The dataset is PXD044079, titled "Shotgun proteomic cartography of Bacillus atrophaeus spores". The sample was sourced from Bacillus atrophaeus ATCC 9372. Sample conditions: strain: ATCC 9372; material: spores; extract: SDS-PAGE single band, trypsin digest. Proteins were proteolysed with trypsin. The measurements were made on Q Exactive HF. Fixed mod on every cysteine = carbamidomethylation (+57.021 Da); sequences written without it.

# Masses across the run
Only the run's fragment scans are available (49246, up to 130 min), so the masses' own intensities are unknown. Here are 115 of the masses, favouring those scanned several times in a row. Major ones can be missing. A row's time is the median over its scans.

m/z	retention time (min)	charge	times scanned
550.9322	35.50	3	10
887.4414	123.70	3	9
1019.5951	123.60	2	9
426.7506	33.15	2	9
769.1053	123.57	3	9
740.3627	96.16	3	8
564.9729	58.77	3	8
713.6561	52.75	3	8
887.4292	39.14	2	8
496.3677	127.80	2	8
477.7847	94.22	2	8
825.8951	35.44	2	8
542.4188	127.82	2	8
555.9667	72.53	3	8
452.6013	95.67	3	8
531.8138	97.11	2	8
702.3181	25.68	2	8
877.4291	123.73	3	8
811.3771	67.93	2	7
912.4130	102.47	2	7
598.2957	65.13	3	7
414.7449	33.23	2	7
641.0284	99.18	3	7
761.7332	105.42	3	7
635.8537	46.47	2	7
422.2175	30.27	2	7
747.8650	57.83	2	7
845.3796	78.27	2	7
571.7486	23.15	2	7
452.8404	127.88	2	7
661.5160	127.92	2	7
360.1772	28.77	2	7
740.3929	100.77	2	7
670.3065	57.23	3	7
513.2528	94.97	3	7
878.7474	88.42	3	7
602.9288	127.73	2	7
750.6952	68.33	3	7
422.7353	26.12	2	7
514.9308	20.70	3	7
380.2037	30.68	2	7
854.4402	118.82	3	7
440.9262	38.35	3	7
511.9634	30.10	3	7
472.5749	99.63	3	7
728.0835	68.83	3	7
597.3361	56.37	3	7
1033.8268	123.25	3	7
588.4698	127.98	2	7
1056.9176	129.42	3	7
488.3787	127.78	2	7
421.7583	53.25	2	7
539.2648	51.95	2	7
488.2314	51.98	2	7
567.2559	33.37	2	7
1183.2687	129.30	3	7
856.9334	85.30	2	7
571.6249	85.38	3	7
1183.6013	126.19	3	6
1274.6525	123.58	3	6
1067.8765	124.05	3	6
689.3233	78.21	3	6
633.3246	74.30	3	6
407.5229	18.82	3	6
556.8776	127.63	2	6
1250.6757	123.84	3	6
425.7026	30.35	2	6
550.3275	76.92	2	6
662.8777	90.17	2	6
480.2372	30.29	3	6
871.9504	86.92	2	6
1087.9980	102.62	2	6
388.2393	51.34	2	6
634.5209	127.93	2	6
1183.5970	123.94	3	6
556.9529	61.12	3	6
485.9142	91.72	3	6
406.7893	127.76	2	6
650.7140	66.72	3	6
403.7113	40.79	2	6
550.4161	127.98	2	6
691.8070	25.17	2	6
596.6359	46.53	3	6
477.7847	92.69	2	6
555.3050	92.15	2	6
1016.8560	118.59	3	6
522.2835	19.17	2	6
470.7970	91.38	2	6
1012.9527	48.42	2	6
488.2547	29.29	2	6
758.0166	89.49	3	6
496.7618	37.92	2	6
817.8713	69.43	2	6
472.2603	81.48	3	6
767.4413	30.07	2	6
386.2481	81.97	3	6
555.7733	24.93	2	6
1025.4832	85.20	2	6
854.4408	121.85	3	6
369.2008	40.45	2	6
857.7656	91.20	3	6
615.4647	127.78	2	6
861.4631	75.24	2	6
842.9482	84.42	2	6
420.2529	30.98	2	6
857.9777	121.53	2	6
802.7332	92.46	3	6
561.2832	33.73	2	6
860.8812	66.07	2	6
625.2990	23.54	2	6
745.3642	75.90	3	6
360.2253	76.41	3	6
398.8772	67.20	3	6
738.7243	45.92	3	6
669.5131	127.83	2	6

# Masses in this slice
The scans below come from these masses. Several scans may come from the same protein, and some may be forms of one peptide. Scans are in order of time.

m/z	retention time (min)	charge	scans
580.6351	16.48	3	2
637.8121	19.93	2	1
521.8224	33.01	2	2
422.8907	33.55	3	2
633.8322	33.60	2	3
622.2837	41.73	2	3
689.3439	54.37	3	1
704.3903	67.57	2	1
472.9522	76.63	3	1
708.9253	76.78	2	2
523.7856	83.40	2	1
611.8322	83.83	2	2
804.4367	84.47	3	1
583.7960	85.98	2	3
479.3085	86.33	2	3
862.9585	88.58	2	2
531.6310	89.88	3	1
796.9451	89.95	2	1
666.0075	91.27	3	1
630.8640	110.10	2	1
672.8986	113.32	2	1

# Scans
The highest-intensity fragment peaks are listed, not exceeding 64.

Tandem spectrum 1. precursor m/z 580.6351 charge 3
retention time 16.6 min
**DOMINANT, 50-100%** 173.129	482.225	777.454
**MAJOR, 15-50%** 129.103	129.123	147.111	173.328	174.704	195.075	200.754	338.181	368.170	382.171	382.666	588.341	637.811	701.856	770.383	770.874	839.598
Fragment matches:
y1: 147.111
y6: 777.454
y10++: 637.811
y11++: 701.856
y12++: 770.383
b3: 338.181
b8++: 482.225
y1-H2O: 129.103
a2: 173.129
Best candidate: SLHKECHAPIKYEK
Confidence: probable, 90%

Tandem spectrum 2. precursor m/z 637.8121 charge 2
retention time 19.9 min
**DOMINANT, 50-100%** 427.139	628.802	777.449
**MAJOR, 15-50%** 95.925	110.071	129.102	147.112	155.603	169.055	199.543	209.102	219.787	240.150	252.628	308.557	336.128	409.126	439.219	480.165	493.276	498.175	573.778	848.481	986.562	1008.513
Fragment matches:
y1: 147.112
y3: 439.219
y6: 777.449
y7: 848.481
y8++: 493.276
b3: 427.139
b4: 498.175
y1-H2O: 129.102
b3-H2O: 409.126
b4-H2O: 480.165
parent-H2O++: 628.802
int HA: 209.102
immonium H: 110.071
Best candidate: ECHAPIKYEK
Confidence: confident, 99%

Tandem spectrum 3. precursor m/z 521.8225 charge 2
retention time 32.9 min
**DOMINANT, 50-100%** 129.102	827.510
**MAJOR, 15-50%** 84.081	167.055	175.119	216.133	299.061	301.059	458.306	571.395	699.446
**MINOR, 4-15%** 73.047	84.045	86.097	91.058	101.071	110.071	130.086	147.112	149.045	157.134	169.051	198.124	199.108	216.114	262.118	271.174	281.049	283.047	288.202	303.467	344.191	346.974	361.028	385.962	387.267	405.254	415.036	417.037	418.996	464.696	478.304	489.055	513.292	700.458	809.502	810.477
Fragment matches:
y1: 175.119
y2: 288.202
y3: 387.267
y4: 458.306
y5: 571.395
y6: 699.446
y7: 827.510
y8++: 478.304
b2: 216.133
b3: 344.191
y2-NH3: 271.174
y7-NH3: 810.477
b2-H2O: 198.124
b2-NH3: 199.108
immonium Q-NH3: 84.045
immonium K-NH3: 84.081
immonium L/I: 86.097
immonium Q: 101.071
Best candidate: SKQQLAVLR
Confidence: confident, 99%

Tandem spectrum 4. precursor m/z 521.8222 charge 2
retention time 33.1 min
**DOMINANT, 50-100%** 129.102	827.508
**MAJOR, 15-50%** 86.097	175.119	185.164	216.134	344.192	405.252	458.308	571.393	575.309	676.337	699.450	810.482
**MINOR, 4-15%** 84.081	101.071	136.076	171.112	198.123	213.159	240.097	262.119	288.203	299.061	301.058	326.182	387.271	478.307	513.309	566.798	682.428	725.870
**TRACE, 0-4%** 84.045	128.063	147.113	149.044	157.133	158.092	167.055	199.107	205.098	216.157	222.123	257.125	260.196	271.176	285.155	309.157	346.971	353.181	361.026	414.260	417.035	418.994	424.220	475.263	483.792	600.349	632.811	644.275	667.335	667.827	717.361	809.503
Same precursor as scan 3 and at about the same time. Shared peaks include that scan's y1, y2, y3, y4, y5, y6, y7 and y8++.
Fragment matches:
y1: 175.119
y2: 288.203
y3: 387.271
y4: 458.308
y5: 571.393
y6: 699.450
y7: 827.508
y7++: 414.260
y8++: 478.307
b2: 216.134
b3: 344.192
y1-NH3: 158.092
y2-NH3: 271.176
y6-NH3: 682.428
y7-NH3: 810.482
b2-H2O: 198.123
b2-NH3: 199.107
b3-H2O: 326.182
parent-NH3++: 513.309
int AV: 171.112
int VL-CO: 185.164
int VL: 213.159
int QQ: 257.125
immonium Q-NH3: 84.045
immonium K-NH3: 84.081
immonium L/I: 86.097
immonium Q: 101.071
Best candidate: SKQQLAVLR
Confidence: confident, 99%

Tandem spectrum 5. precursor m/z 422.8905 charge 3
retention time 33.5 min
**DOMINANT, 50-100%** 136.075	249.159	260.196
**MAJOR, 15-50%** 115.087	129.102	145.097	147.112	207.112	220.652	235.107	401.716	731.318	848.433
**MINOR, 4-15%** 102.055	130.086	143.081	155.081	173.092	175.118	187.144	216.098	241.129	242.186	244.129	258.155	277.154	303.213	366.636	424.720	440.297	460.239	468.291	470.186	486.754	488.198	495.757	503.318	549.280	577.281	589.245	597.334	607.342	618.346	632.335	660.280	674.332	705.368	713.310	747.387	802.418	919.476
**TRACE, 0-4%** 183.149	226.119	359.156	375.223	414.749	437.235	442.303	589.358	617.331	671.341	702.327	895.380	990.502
Fragment matches:
y1: 147.112
y2: 260.196
y3: 375.223
y4: 503.318
y5: 618.346
y6: 747.387
y7: 848.433
y7++: 424.720
y8: 919.476
y8++: 460.239
y9: 990.502
y9++: 495.757
b2: 277.154
y1-H2O: 129.102
y1-NH3: 130.086
y2-H2O: 242.186
y9-H2O++: 486.754
a2: 249.159
int AA-CO: 115.087
int AA: 143.081
int AT-CO: 145.097
int AT-H2O: 155.081
int AT: 173.092
int YA-CO: 207.112
int YA: 235.107
int DK: 244.129
int DKD: 359.156
int EDKD: 488.198
immonium E: 102.055
immonium Y: 136.075
Best candidate: LYAATEDKDIK
Confidence: confident, 99%

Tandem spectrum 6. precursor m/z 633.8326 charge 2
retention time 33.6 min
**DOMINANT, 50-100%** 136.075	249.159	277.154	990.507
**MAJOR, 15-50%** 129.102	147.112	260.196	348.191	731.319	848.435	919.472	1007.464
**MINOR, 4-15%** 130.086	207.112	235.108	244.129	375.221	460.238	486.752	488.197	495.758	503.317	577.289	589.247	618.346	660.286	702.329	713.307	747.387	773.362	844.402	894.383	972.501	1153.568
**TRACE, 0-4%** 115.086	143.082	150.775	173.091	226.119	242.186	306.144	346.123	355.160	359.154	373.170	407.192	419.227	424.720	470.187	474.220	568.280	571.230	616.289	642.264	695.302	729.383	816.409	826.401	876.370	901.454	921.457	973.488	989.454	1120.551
The same neutral mass as scan 5, at another charge and at about the same time. Recurring here: scan 5's y5, y6, y7, y7++, y8, y8++, y9 and y9++.
Fragment matches:
y1: 147.112
y2: 260.196
y3: 375.221
y4: 503.317
y5: 618.346
y6: 747.387
y7: 848.435
y7++: 424.720
y8: 919.472
y8++: 460.238
y9: 990.507
y9++: 495.758
y10: 1153.568
y10++: 577.289
b2: 277.154
b3: 348.191
b4: 419.227
b9: 1007.464
b10: 1120.551
y1-H2O: 129.102
y1-NH3: 130.086
y2-H2O: 242.186
y6-H2O: 729.383
y8-H2O: 901.454
y9-H2O: 972.501
y9-NH3: 973.488
y9-H2O++: 486.752
y10-H2O++: 568.280
b9-H2O: 989.454
a2: 249.159
int AA-CO: 115.086
int AA: 143.082
int AT: 173.091
int YA-CO: 207.112
int YA: 235.108
int DK: 244.129
int YAA: 306.144
int TED: 346.123
int EDK-H2O: 355.160
int DKD: 359.154
int EDK: 373.170
int YAAT: 407.192
int TEDK: 474.220
int EDKD: 488.197
immonium Y: 136.075
Best candidate: LYAATEDKDIK
Confidence: confident, 99%

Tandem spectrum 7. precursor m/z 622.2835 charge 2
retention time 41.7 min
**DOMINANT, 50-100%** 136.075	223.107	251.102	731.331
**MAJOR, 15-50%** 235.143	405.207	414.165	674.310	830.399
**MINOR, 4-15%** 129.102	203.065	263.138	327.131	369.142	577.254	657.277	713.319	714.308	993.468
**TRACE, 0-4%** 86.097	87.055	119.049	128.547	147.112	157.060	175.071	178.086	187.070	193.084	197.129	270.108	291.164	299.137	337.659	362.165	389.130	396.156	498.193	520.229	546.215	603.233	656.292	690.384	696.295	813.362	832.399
Fragment matches:
y1: 147.112
y3: 291.164
y4: 405.207
y5: 520.229
y6: 577.254
y7: 674.310
y7++: 337.659
y8: 731.331
y9: 830.399
y10: 993.468
b2: 251.102
b3: 414.165
y1-H2O: 129.102
y7-H2O: 656.292
y7-NH3: 657.277
y8-H2O: 713.319
y8-NH3: 714.308
y9-NH3: 813.362
b3-H2O: 396.156
a2: 223.107
int YV-CO: 235.143
int YV: 263.138
int PGD: 270.108
int YY-CO: 299.137
int YY: 327.131
immonium N: 87.055
immonium Y: 136.075
Best candidate: SYYVGPGDNGSK
Confidence: confident, 99%

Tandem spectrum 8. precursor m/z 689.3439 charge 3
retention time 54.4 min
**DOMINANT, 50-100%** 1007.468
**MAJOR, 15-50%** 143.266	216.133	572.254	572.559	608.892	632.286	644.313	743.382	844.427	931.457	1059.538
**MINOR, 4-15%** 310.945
Fragment matches:
y8: 1007.468
b5: 644.313
b6: 743.382
b7: 844.427
b8: 931.457
int SK: 216.133
Best candidate: RVDCIVTSKPLDEEYNK
Confidence: probable, 90%

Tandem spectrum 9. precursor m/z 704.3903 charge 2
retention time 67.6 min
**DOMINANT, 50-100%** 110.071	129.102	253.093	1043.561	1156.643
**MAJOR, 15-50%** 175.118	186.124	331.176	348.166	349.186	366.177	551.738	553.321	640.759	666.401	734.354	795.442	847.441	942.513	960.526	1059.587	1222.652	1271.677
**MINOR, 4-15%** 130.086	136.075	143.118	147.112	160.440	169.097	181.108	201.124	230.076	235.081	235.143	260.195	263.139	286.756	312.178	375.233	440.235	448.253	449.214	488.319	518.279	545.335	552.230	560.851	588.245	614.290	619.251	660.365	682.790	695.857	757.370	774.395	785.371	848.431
Fragment matches:
y1: 147.112
y2: 260.195
y4: 518.279
y6: 734.354
y7: 847.441
y8: 960.526
y9: 1059.587
y10: 1222.652
b2: 186.124
b3: 349.186
b4: 448.253
y1-H2O: 129.102
y1-NH3: 130.086
y8-H2O: 942.513
b2-NH3: 169.097
b3-H2O: 331.176
immonium Y: 136.075
Best candidate: GKYVILTDEELK
Confidence: confident, 99%
Looks chimeric with: HDITFELIQHR (2+, m/z 704.87): y1 175.118, b2 253.093, y2 312.178, b3 366.177, y3 440.235, y4 553.321, b5 614.290, y5 666.401, y6 795.442, y8 1043.561, y9 1156.643, y10 1271.677

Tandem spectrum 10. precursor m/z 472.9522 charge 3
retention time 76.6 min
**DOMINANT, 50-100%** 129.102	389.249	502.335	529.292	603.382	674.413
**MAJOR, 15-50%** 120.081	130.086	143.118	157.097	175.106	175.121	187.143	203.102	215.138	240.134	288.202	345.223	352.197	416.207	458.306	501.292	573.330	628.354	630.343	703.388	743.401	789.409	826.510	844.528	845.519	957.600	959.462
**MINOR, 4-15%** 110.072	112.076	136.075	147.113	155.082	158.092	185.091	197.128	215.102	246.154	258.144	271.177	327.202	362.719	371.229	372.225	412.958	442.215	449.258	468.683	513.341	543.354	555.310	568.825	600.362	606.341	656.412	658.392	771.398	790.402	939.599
Fragment matches:
y1: 175.121
y2: 288.202
y3: 389.249
y4: 502.335
y5: 603.382
y6: 674.413
y8: 844.528
y9: 957.600
y10++: 543.354
y12++: 658.392
b2: 203.102
b5: 573.330
b6: 630.343
b7++: 372.225
y1-NH3: 158.092
y2-NH3: 271.177
y6-H2O: 656.412
y8-H2O: 826.510
y9-H2O: 939.599
b2-H2O: 185.091
b5-H2O: 555.310
b9-H2O++: 449.258
a2: 175.106
int TI-CO: 187.143
int TI-H2O: 197.128
int TI: 215.138
int EK-H2O: 240.134
int EK: 258.144
int EKI: 371.229
Best candidate: TTEKIGIATITIR
Confidence: confident, 99%

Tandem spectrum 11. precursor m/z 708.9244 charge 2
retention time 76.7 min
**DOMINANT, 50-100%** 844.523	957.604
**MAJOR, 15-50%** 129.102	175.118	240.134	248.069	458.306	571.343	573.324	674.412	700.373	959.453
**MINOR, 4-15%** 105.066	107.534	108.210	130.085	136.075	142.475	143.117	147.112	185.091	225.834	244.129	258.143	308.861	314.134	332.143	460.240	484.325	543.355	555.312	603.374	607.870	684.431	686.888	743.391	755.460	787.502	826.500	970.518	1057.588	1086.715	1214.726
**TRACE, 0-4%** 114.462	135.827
The same neutral mass as scan 10, in a different charge state and at about the same time. Shared peaks include that scan's b5, y1, y5, y6, y8, y9 and y10++.
Fragment matches:
y1: 175.118
y5: 603.374
y6: 674.412
y7: 787.502
y8: 844.523
y9: 957.604
y10++: 543.355
y11: 1214.726
y11++: 607.870
b3: 332.143
b4: 460.240
b5: 573.324
y4-H2O: 484.325
y8-H2O: 826.500
b2-H2O: 185.091
b3-H2O: 314.134
b5-H2O: 555.312
int EK-H2O: 240.134
int EK: 258.143
Best candidate: TTEKIGIATITIR
Confidence: confident, 99%
Looks chimeric with: SCLSGSAALPVEVK (2+, m/z 709.37): y1 147.112, b2 248.069, y5 571.343, y6 684.431, y7 755.460, y11 1057.588

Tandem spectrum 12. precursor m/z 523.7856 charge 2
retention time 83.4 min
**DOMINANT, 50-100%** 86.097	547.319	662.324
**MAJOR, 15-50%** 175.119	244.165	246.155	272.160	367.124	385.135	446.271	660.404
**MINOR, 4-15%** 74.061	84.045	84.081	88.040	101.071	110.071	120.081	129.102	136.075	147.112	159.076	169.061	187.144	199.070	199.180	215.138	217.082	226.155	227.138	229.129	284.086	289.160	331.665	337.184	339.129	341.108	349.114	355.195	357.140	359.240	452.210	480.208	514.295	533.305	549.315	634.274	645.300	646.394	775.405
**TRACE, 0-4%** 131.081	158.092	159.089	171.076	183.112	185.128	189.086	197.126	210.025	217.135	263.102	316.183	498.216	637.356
Fragment matches:
y1: 175.119
y2: 289.160
y5: 662.324
y5++: 331.665
y6: 775.405
b2: 159.076
b3: 272.160
y1-NH3: 158.092
y5-NH3: 645.300
a2: 131.081
a3: 244.165
immonium E-H2O: 84.045
immonium L/I: 86.097
immonium F: 120.081
Best candidate: SALIPFENR
Confidence: confident, 99%

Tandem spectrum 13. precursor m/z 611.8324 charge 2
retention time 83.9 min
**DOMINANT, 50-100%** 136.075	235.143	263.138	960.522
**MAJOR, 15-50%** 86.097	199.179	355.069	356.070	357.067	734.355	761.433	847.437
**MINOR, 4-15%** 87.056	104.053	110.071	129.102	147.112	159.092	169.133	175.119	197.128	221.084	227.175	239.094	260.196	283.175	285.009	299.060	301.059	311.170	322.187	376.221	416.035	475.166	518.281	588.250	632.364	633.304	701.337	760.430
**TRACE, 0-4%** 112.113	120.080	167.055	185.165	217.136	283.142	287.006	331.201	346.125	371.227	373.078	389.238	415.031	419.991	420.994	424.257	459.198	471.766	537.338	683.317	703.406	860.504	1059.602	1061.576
Relative to scan 9, this peptide measures about 185.12 Da lighter. The peaks in common include that scan's y1, y2, y4, y6, y7 and y8. Moved by the same mass: that scan's b4 to 263.138 (b2 here).
Fragment matches:
y1: 147.112
y2: 260.196
y3: 389.238
y4: 518.281
y5: 633.304
y6: 734.355
y7: 847.437
y8: 960.522
b2: 263.138
b3: 376.221
y1-H2O: 129.102
y3-H2O: 371.227
a2: 235.143
int IL-CO: 199.179
int IL: 227.175
int TDE: 346.125
int TDEE: 475.166
immonium L/I: 86.097
immonium Y: 136.075
Best candidate: YVILTDEELK
Confidence: confident, 99%

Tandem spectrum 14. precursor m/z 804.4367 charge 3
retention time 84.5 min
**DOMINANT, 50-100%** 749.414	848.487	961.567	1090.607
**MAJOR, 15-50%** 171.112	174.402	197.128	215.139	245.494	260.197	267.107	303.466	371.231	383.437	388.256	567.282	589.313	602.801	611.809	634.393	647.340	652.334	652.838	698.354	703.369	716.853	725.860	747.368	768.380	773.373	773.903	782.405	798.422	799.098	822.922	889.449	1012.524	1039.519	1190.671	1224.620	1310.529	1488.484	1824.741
Fragment matches:
y2: 260.197
y3: 388.256
y5: 634.393
y6: 749.414
y7: 848.487
y8: 961.567
y9: 1090.607
b3: 371.231
b10++: 611.809
b12++: 725.860
b13++: 782.405
b15++: 889.449
b17++: 1012.524
b6-H2O: 747.368
b9-H2O++: 567.282
b10-H2O++: 602.801
b11-H2O++: 652.334
b11-NH3++: 652.838
b12-H2O++: 716.853
b13-NH3++: 773.903
b14-H2O++: 822.922
a2: 215.139
parent-H2O+++: 798.422
int AV: 171.112
int EH: 267.107
Best candidate: ELKQEHEEKAVEIVDFVQLK
Confidence: probable, 90%

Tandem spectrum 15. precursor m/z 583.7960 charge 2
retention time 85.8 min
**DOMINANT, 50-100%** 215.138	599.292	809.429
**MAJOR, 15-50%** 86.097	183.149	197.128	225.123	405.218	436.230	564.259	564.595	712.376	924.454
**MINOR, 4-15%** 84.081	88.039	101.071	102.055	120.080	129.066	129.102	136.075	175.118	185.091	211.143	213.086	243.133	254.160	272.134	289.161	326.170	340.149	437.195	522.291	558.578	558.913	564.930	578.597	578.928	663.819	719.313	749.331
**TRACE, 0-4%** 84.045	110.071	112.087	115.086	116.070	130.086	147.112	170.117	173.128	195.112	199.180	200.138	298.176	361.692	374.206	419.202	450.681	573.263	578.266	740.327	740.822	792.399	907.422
Fragment matches:
y1: 175.118
y2: 289.161
y3: 436.230
y4: 599.292
y5: 712.376
y6: 809.429
y6++: 405.218
y7: 924.454
b2: 243.133
y2-NH3: 272.134
y3-NH3: 419.202
y6-NH3: 792.399
y7-NH3: 907.422
b2-H2O: 225.123
b3-H2O: 340.149
a1: 102.055
a2: 215.138
int PI-CO: 183.149
int DP-CO: 185.091
int PI: 211.143
int DP: 213.086
int IDP: 326.170
int PIY: 374.206
immonium E-H2O: 84.045
immonium L/I: 86.097
immonium D: 88.039
immonium R-NH3: 112.087
immonium F: 120.080
immonium Y: 136.075
Best candidate: EIDPIYFNR
Confidence: confident, 99%

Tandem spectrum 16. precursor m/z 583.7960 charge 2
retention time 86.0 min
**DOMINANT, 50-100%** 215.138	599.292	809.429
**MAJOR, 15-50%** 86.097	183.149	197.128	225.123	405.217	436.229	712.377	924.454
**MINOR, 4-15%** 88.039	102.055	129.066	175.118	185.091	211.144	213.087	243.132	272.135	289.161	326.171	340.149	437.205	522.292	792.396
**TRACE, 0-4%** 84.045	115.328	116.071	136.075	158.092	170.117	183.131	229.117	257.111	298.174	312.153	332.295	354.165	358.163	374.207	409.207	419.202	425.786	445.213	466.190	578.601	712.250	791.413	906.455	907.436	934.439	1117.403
Same precursor as scan 15 and at about the same time. The peaks in common include scan 15's y1, y2, y3, y4, y5, y6, y6++ and y7.
Fragment matches:
y1: 175.118
y2: 289.161
y3: 436.229
y4: 599.292
y5: 712.377
y6: 809.429
y6++: 405.217
y7: 924.454
b2: 243.132
b3: 358.163
y1-NH3: 158.092
y2-NH3: 272.135
y3-NH3: 419.202
y6-NH3: 792.396
y7-NH3: 907.436
b2-H2O: 225.123
b3-H2O: 340.149
b4-H2O: 437.205
a1: 102.055
a2: 215.138
int PI-CO: 183.149
int DP-CO: 185.091
int PI: 211.144
int DP: 213.087
int ID: 229.117
int IDP: 326.171
int PIY: 374.207
immonium E-H2O: 84.045
immonium L/I: 86.097
immonium D: 88.039
immonium Y: 136.075
Best candidate: EIDPIYFNR
Confidence: confident, 99%

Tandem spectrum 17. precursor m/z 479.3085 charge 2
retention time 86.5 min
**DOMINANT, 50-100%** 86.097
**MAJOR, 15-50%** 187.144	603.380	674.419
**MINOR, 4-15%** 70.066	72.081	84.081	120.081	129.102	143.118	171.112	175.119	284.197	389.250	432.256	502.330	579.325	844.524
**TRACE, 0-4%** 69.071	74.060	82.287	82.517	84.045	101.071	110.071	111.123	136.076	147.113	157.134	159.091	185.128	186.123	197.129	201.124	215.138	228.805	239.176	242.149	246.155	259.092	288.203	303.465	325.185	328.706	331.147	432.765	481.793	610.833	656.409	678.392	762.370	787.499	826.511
Relative to scan 11, the neutral mass is about 459.23 Da lighter. Shared peaks include that scan's y1, y5, y6, y7 and y8.
Fragment matches:
y1: 175.119
y2: 288.203
y3: 389.250
y4: 502.330
y5: 603.380
y6: 674.419
y7: 787.499
y8: 844.524
b2: 171.112
b3: 284.197
y6-H2O: 656.409
y6-H2O++: 328.706
y8-H2O: 826.511
a2: 143.118
int IA-CO: 157.134
int IA: 185.128
int TI-CO: 187.144
int TI-H2O: 197.129
int TI: 215.138
int GIA: 242.149
immonium T: 74.060
immonium L/I: 86.097
Best candidate: IGIATITIR
Confidence: confident, 99%

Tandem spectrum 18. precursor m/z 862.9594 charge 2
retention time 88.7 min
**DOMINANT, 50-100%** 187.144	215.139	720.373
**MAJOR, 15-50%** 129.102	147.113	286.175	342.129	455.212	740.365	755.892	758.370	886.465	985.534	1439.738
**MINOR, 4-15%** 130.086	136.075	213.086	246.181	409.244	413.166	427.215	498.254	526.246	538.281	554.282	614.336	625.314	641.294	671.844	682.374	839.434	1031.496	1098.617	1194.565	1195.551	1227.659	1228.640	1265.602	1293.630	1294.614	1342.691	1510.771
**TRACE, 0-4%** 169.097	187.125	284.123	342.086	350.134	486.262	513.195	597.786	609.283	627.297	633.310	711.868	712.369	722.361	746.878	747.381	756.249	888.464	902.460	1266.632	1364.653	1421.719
Fragment matches:
y1: 147.113
y2: 246.181
y3: 409.244
y4: 538.281
y6: 758.370
y7: 886.465
y8: 985.534
y9: 1098.617
y10: 1227.659
y10++: 614.336
y11: 1342.691
y11++: 671.844
y12: 1439.738
y12++: 720.373
y13: 1510.771
y13++: 755.892
b2: 215.139
b3: 286.175
b5: 498.254
b6: 627.297
b13++: 740.365
y1-H2O: 129.102
y1-NH3: 130.086
y12-H2O: 1421.719
y13-NH3++: 747.381
b6-H2O: 609.283
a2: 187.144
int AP: 169.097
int PD: 213.086
int APD: 284.123
int PDE: 342.129
int GYE: 350.134
int APDE: 413.166
int PDEI: 455.212
int GYEY: 513.195
int PDEIV: 554.282
int PDEIVK: 682.374
immonium Y: 136.075
Best candidate: TLAPDEIVKGYEYVK
Confidence: confident, 99%

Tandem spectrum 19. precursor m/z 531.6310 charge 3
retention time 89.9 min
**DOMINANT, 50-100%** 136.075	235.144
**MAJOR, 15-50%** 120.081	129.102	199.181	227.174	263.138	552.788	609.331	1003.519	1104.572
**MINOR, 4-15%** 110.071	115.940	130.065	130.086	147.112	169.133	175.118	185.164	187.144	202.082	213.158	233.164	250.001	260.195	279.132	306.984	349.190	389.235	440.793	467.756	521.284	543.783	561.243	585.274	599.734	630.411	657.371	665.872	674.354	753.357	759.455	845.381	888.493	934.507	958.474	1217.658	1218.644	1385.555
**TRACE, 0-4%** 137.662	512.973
Against scan 13, the neutral mass is about 370.22 Da heavier. Recurring here: that scan's b2, y1, y2 and y3. Shifted by that mass: scan 13's y4 to 888.493 (y7 here), y5 to 1003.519 (y8 here), y6 to 1104.572 (y9 here), y7 to 1217.658 (y10 here).
Fragment matches:
y1: 147.112
y2: 260.195
y3: 389.235
y5: 630.411
y6: 759.455
y7: 888.493
y8: 1003.519
y9: 1104.572
y9++: 552.788
y10: 1217.658
y10++: 609.331
y11++: 665.872
b2: 263.138
y1-H2O: 129.102
y1-NH3: 130.086
y9-H2O++: 543.783
a2: 235.144
int VI-CO: 185.164
int IL-CO: 199.181
int VI: 213.158
int IL: 227.174
immonium Y: 136.075
Best candidate: YVILTDEELKELK
Confidence: confident, 99%

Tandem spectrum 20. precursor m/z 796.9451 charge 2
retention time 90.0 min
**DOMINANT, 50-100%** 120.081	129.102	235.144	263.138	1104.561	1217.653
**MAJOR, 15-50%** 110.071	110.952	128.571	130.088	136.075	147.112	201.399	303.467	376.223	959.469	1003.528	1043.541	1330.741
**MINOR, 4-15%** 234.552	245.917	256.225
The same neutral mass as scan 19, in a different charge state and at about the same time. The peaks in common include scan 19's b2, y1, y8 and y10.
Fragment matches:
y1: 147.112
y8: 1003.528
y10: 1217.653
y11: 1330.741
b2: 263.138
b3: 376.223
y1-H2O: 129.102
y1-NH3: 130.088
a2: 235.144
immonium Y: 136.075
Best candidate: YVILTDEELKELK
Confidence: probable, 90%

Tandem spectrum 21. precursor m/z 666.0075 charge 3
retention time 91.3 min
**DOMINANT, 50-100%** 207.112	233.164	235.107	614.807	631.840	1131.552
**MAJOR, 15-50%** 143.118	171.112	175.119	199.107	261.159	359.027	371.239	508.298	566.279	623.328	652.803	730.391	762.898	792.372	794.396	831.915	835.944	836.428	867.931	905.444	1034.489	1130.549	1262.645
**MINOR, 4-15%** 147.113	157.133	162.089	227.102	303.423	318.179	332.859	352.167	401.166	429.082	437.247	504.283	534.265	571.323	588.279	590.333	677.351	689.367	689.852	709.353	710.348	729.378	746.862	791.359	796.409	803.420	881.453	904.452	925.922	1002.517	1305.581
Fragment matches:
y1: 147.113
y2: 261.159
y11++: 631.840
y12++: 689.367
y13++: 746.862
y14++: 803.420
y15++: 831.915
y16++: 881.453
b2: 235.107
b5: 504.283
y11-NH3++: 623.328
y14-H2O++: 794.396
a2: 207.112
int GIDD: 401.166
Best candidate: SFVGIDDPGTLDKYNINK
Confidence: probable, 90%
Competing matches: LFFGLIENM[Oxidation]YKDHPVR isolated at M+1 (unlikely, 5%)
More than one sequence is compatible with the scan.

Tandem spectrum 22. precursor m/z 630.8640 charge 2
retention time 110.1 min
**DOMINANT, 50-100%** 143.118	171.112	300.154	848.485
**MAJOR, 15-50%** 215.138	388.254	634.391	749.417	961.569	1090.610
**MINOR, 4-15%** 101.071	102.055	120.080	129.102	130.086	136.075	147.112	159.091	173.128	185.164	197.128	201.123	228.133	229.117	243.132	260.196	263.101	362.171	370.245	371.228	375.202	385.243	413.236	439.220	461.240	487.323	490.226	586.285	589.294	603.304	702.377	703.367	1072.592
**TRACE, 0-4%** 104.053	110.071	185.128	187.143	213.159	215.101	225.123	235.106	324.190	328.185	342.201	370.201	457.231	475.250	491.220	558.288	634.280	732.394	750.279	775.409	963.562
Against scan 14, the neutral mass is about 1150.57 Da lighter. Shared peaks include scan 14's y2, y3, y5, y6, y7, y8 and y9.
Fragment matches:
y1: 147.112
y2: 260.196
y3: 388.254
y4: 487.323
y5: 634.391
y6: 749.417
y7: 848.485
y8: 961.569
y9: 1090.610
b2: 171.112
b3: 300.154
b4: 413.236
y1-H2O: 129.102
y1-NH3: 130.086
y3-H2O: 370.245
y3-NH3: 371.228
y6-NH3: 732.394
y9-H2O: 1072.592
a2: 143.118
a4: 385.243
int IV-CO: 185.164
int VE-CO: 201.123
int IV: 213.159
int VD: 215.101
int EI-CO: 215.138
int EI-H2O: 225.123
int VQ: 228.133
int VE: 229.117
int DF-CO: 235.106
int EI: 243.132
int DF: 263.101
int VEI-H2O: 324.190
int IVD: 328.185
int VEI: 342.201
int VDF: 362.171
int FVQ: 375.202
int EIVD: 457.231
int VDFV: 461.240
int IVDF: 475.250
int DFVQ: 490.226
immonium Q: 101.071
immonium E: 102.055
immonium F: 120.080
Best candidate: AVEIVDFVQLK
Confidence: confident, 99%

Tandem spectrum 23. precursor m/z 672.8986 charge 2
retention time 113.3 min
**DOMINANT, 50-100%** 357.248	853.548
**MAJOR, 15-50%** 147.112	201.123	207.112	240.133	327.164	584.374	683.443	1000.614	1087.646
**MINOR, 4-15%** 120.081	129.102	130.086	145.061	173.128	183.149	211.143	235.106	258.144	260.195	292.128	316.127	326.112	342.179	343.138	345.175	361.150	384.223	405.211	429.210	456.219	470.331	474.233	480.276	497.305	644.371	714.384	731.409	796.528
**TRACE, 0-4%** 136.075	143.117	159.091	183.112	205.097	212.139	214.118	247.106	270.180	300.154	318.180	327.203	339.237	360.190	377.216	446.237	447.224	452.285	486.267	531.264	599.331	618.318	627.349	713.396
Fragment matches:
y1: 147.112
y2: 260.195
y3: 357.248
y4: 470.331
y5: 584.374
y6: 683.443
y7: 796.528
y8: 853.548
y9: 1000.614
y10: 1087.646
b2: 145.061
b3: 258.144
b4: 345.175
y1-H2O: 129.102
y1-NH3: 130.086
y3-H2O: 339.237
b3-H2O: 240.133
b4-H2O: 327.164
b5-H2O: 474.233
int SI-CO: 173.128
int SI-H2O: 183.112
int IP-CO: 183.149
int SI: 201.123
int FG: 205.097
int SF-CO: 207.112
int IP: 211.143
int VN: 214.118
int SF: 235.106
int GLV: 270.180
int SFG: 292.128
int FGL: 318.180
int LVN: 327.203
int GLVN: 384.223
int ISFG: 405.211
immonium F: 120.081
Best candidate: GSISFGLVNIPIK
Confidence: confident, 99%

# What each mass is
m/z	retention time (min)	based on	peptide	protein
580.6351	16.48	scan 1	SLHKECHAPIKYEK	Non-homologous end joining protein Ku (A0ABN3Z7J4)
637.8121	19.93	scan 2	ECHAPIKYEK	Non-homologous end joining protein Ku (A0ABN3Z7J4)
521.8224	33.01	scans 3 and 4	SKQQLAVLR	Non-homologous end joining protein Ku (A0ABN3Z7J4)
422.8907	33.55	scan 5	LYAATEDKDIK	Non-homologous end joining protein Ku (A0ABN3Z7J4)
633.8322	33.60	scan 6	LYAATEDKDIK	Non-homologous end joining protein Ku (A0ABN3Z7J4)
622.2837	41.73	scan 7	SYYVGPGDNGSK	Non-homologous end joining protein Ku (A0ABN3Z7J4)
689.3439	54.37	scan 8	RVDCIVTSKPLDEEYNK	IolR (A0ABM5M347)
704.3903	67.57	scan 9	GKYVILTDEELK	Non-homologous end joining protein Ku (A0ABN3Z7J4)
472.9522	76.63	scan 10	TTEKIGIATITIR	Non-homologous end joining protein Ku (A0ABN3Z7J4)
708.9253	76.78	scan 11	TTEKIGIATITIR	Non-homologous end joining protein Ku (A0ABN3Z7J4)
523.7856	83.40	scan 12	SALIPFENR	IolR (A0ABM5M347)
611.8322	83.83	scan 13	YVILTDEELK	Non-homologous end joining protein Ku (A0ABN3Z7J4)
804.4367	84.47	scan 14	ELKQEHEEKAVEIVDFVQLK	Non-homologous end joining protein Ku (A0ABN3Z7J4)
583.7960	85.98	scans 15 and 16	EIDPIYFNR	Non-homologous end joining protein Ku (A0ABN3Z7J4)
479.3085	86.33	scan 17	IGIATITIR	Non-homologous end joining protein Ku (A0ABN3Z7J4)
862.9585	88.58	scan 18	TLAPDEIVKGYEYVK	Non-homologous end joining protein Ku (A0ABN3Z7J4)
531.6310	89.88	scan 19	YVILTDEELKELK	Non-homologous end joining protein Ku (A0ABN3Z7J4)
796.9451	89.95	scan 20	YVILTDEELKELK	Non-homologous end joining protein Ku (A0ABN3Z7J4)
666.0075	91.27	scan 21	SFVGIDDPGTLDKYNINK	IolR (A0ABM5M347)
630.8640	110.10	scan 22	AVEIVDFVQLK	Non-homologous end joining protein Ku (A0ABN3Z7J4)
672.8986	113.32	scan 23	GSISFGLVNIPIK	Non-homologous end joining protein Ku (A0ABN3Z7J4)

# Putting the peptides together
- Scans 1, 2, 3, 4, 5, 6, 7, 9, 10, 11, 13, 14, 15, 16, 17, 18, 19, 20, 22 and 23: 15 peptides of Non-homologous end joining protein Ku (ku, A0ABN3Z7J4). These scans cover residues 7-30, 33-46, 54-121 and 132-153 of its 294 residues.
- Scans 8, 12 and 21: 3 peptides of IolR (BATR1942_17895, A0ABM5M347). These scans cover residues 61-69, 149-166 and 223-239 of its 253 residues.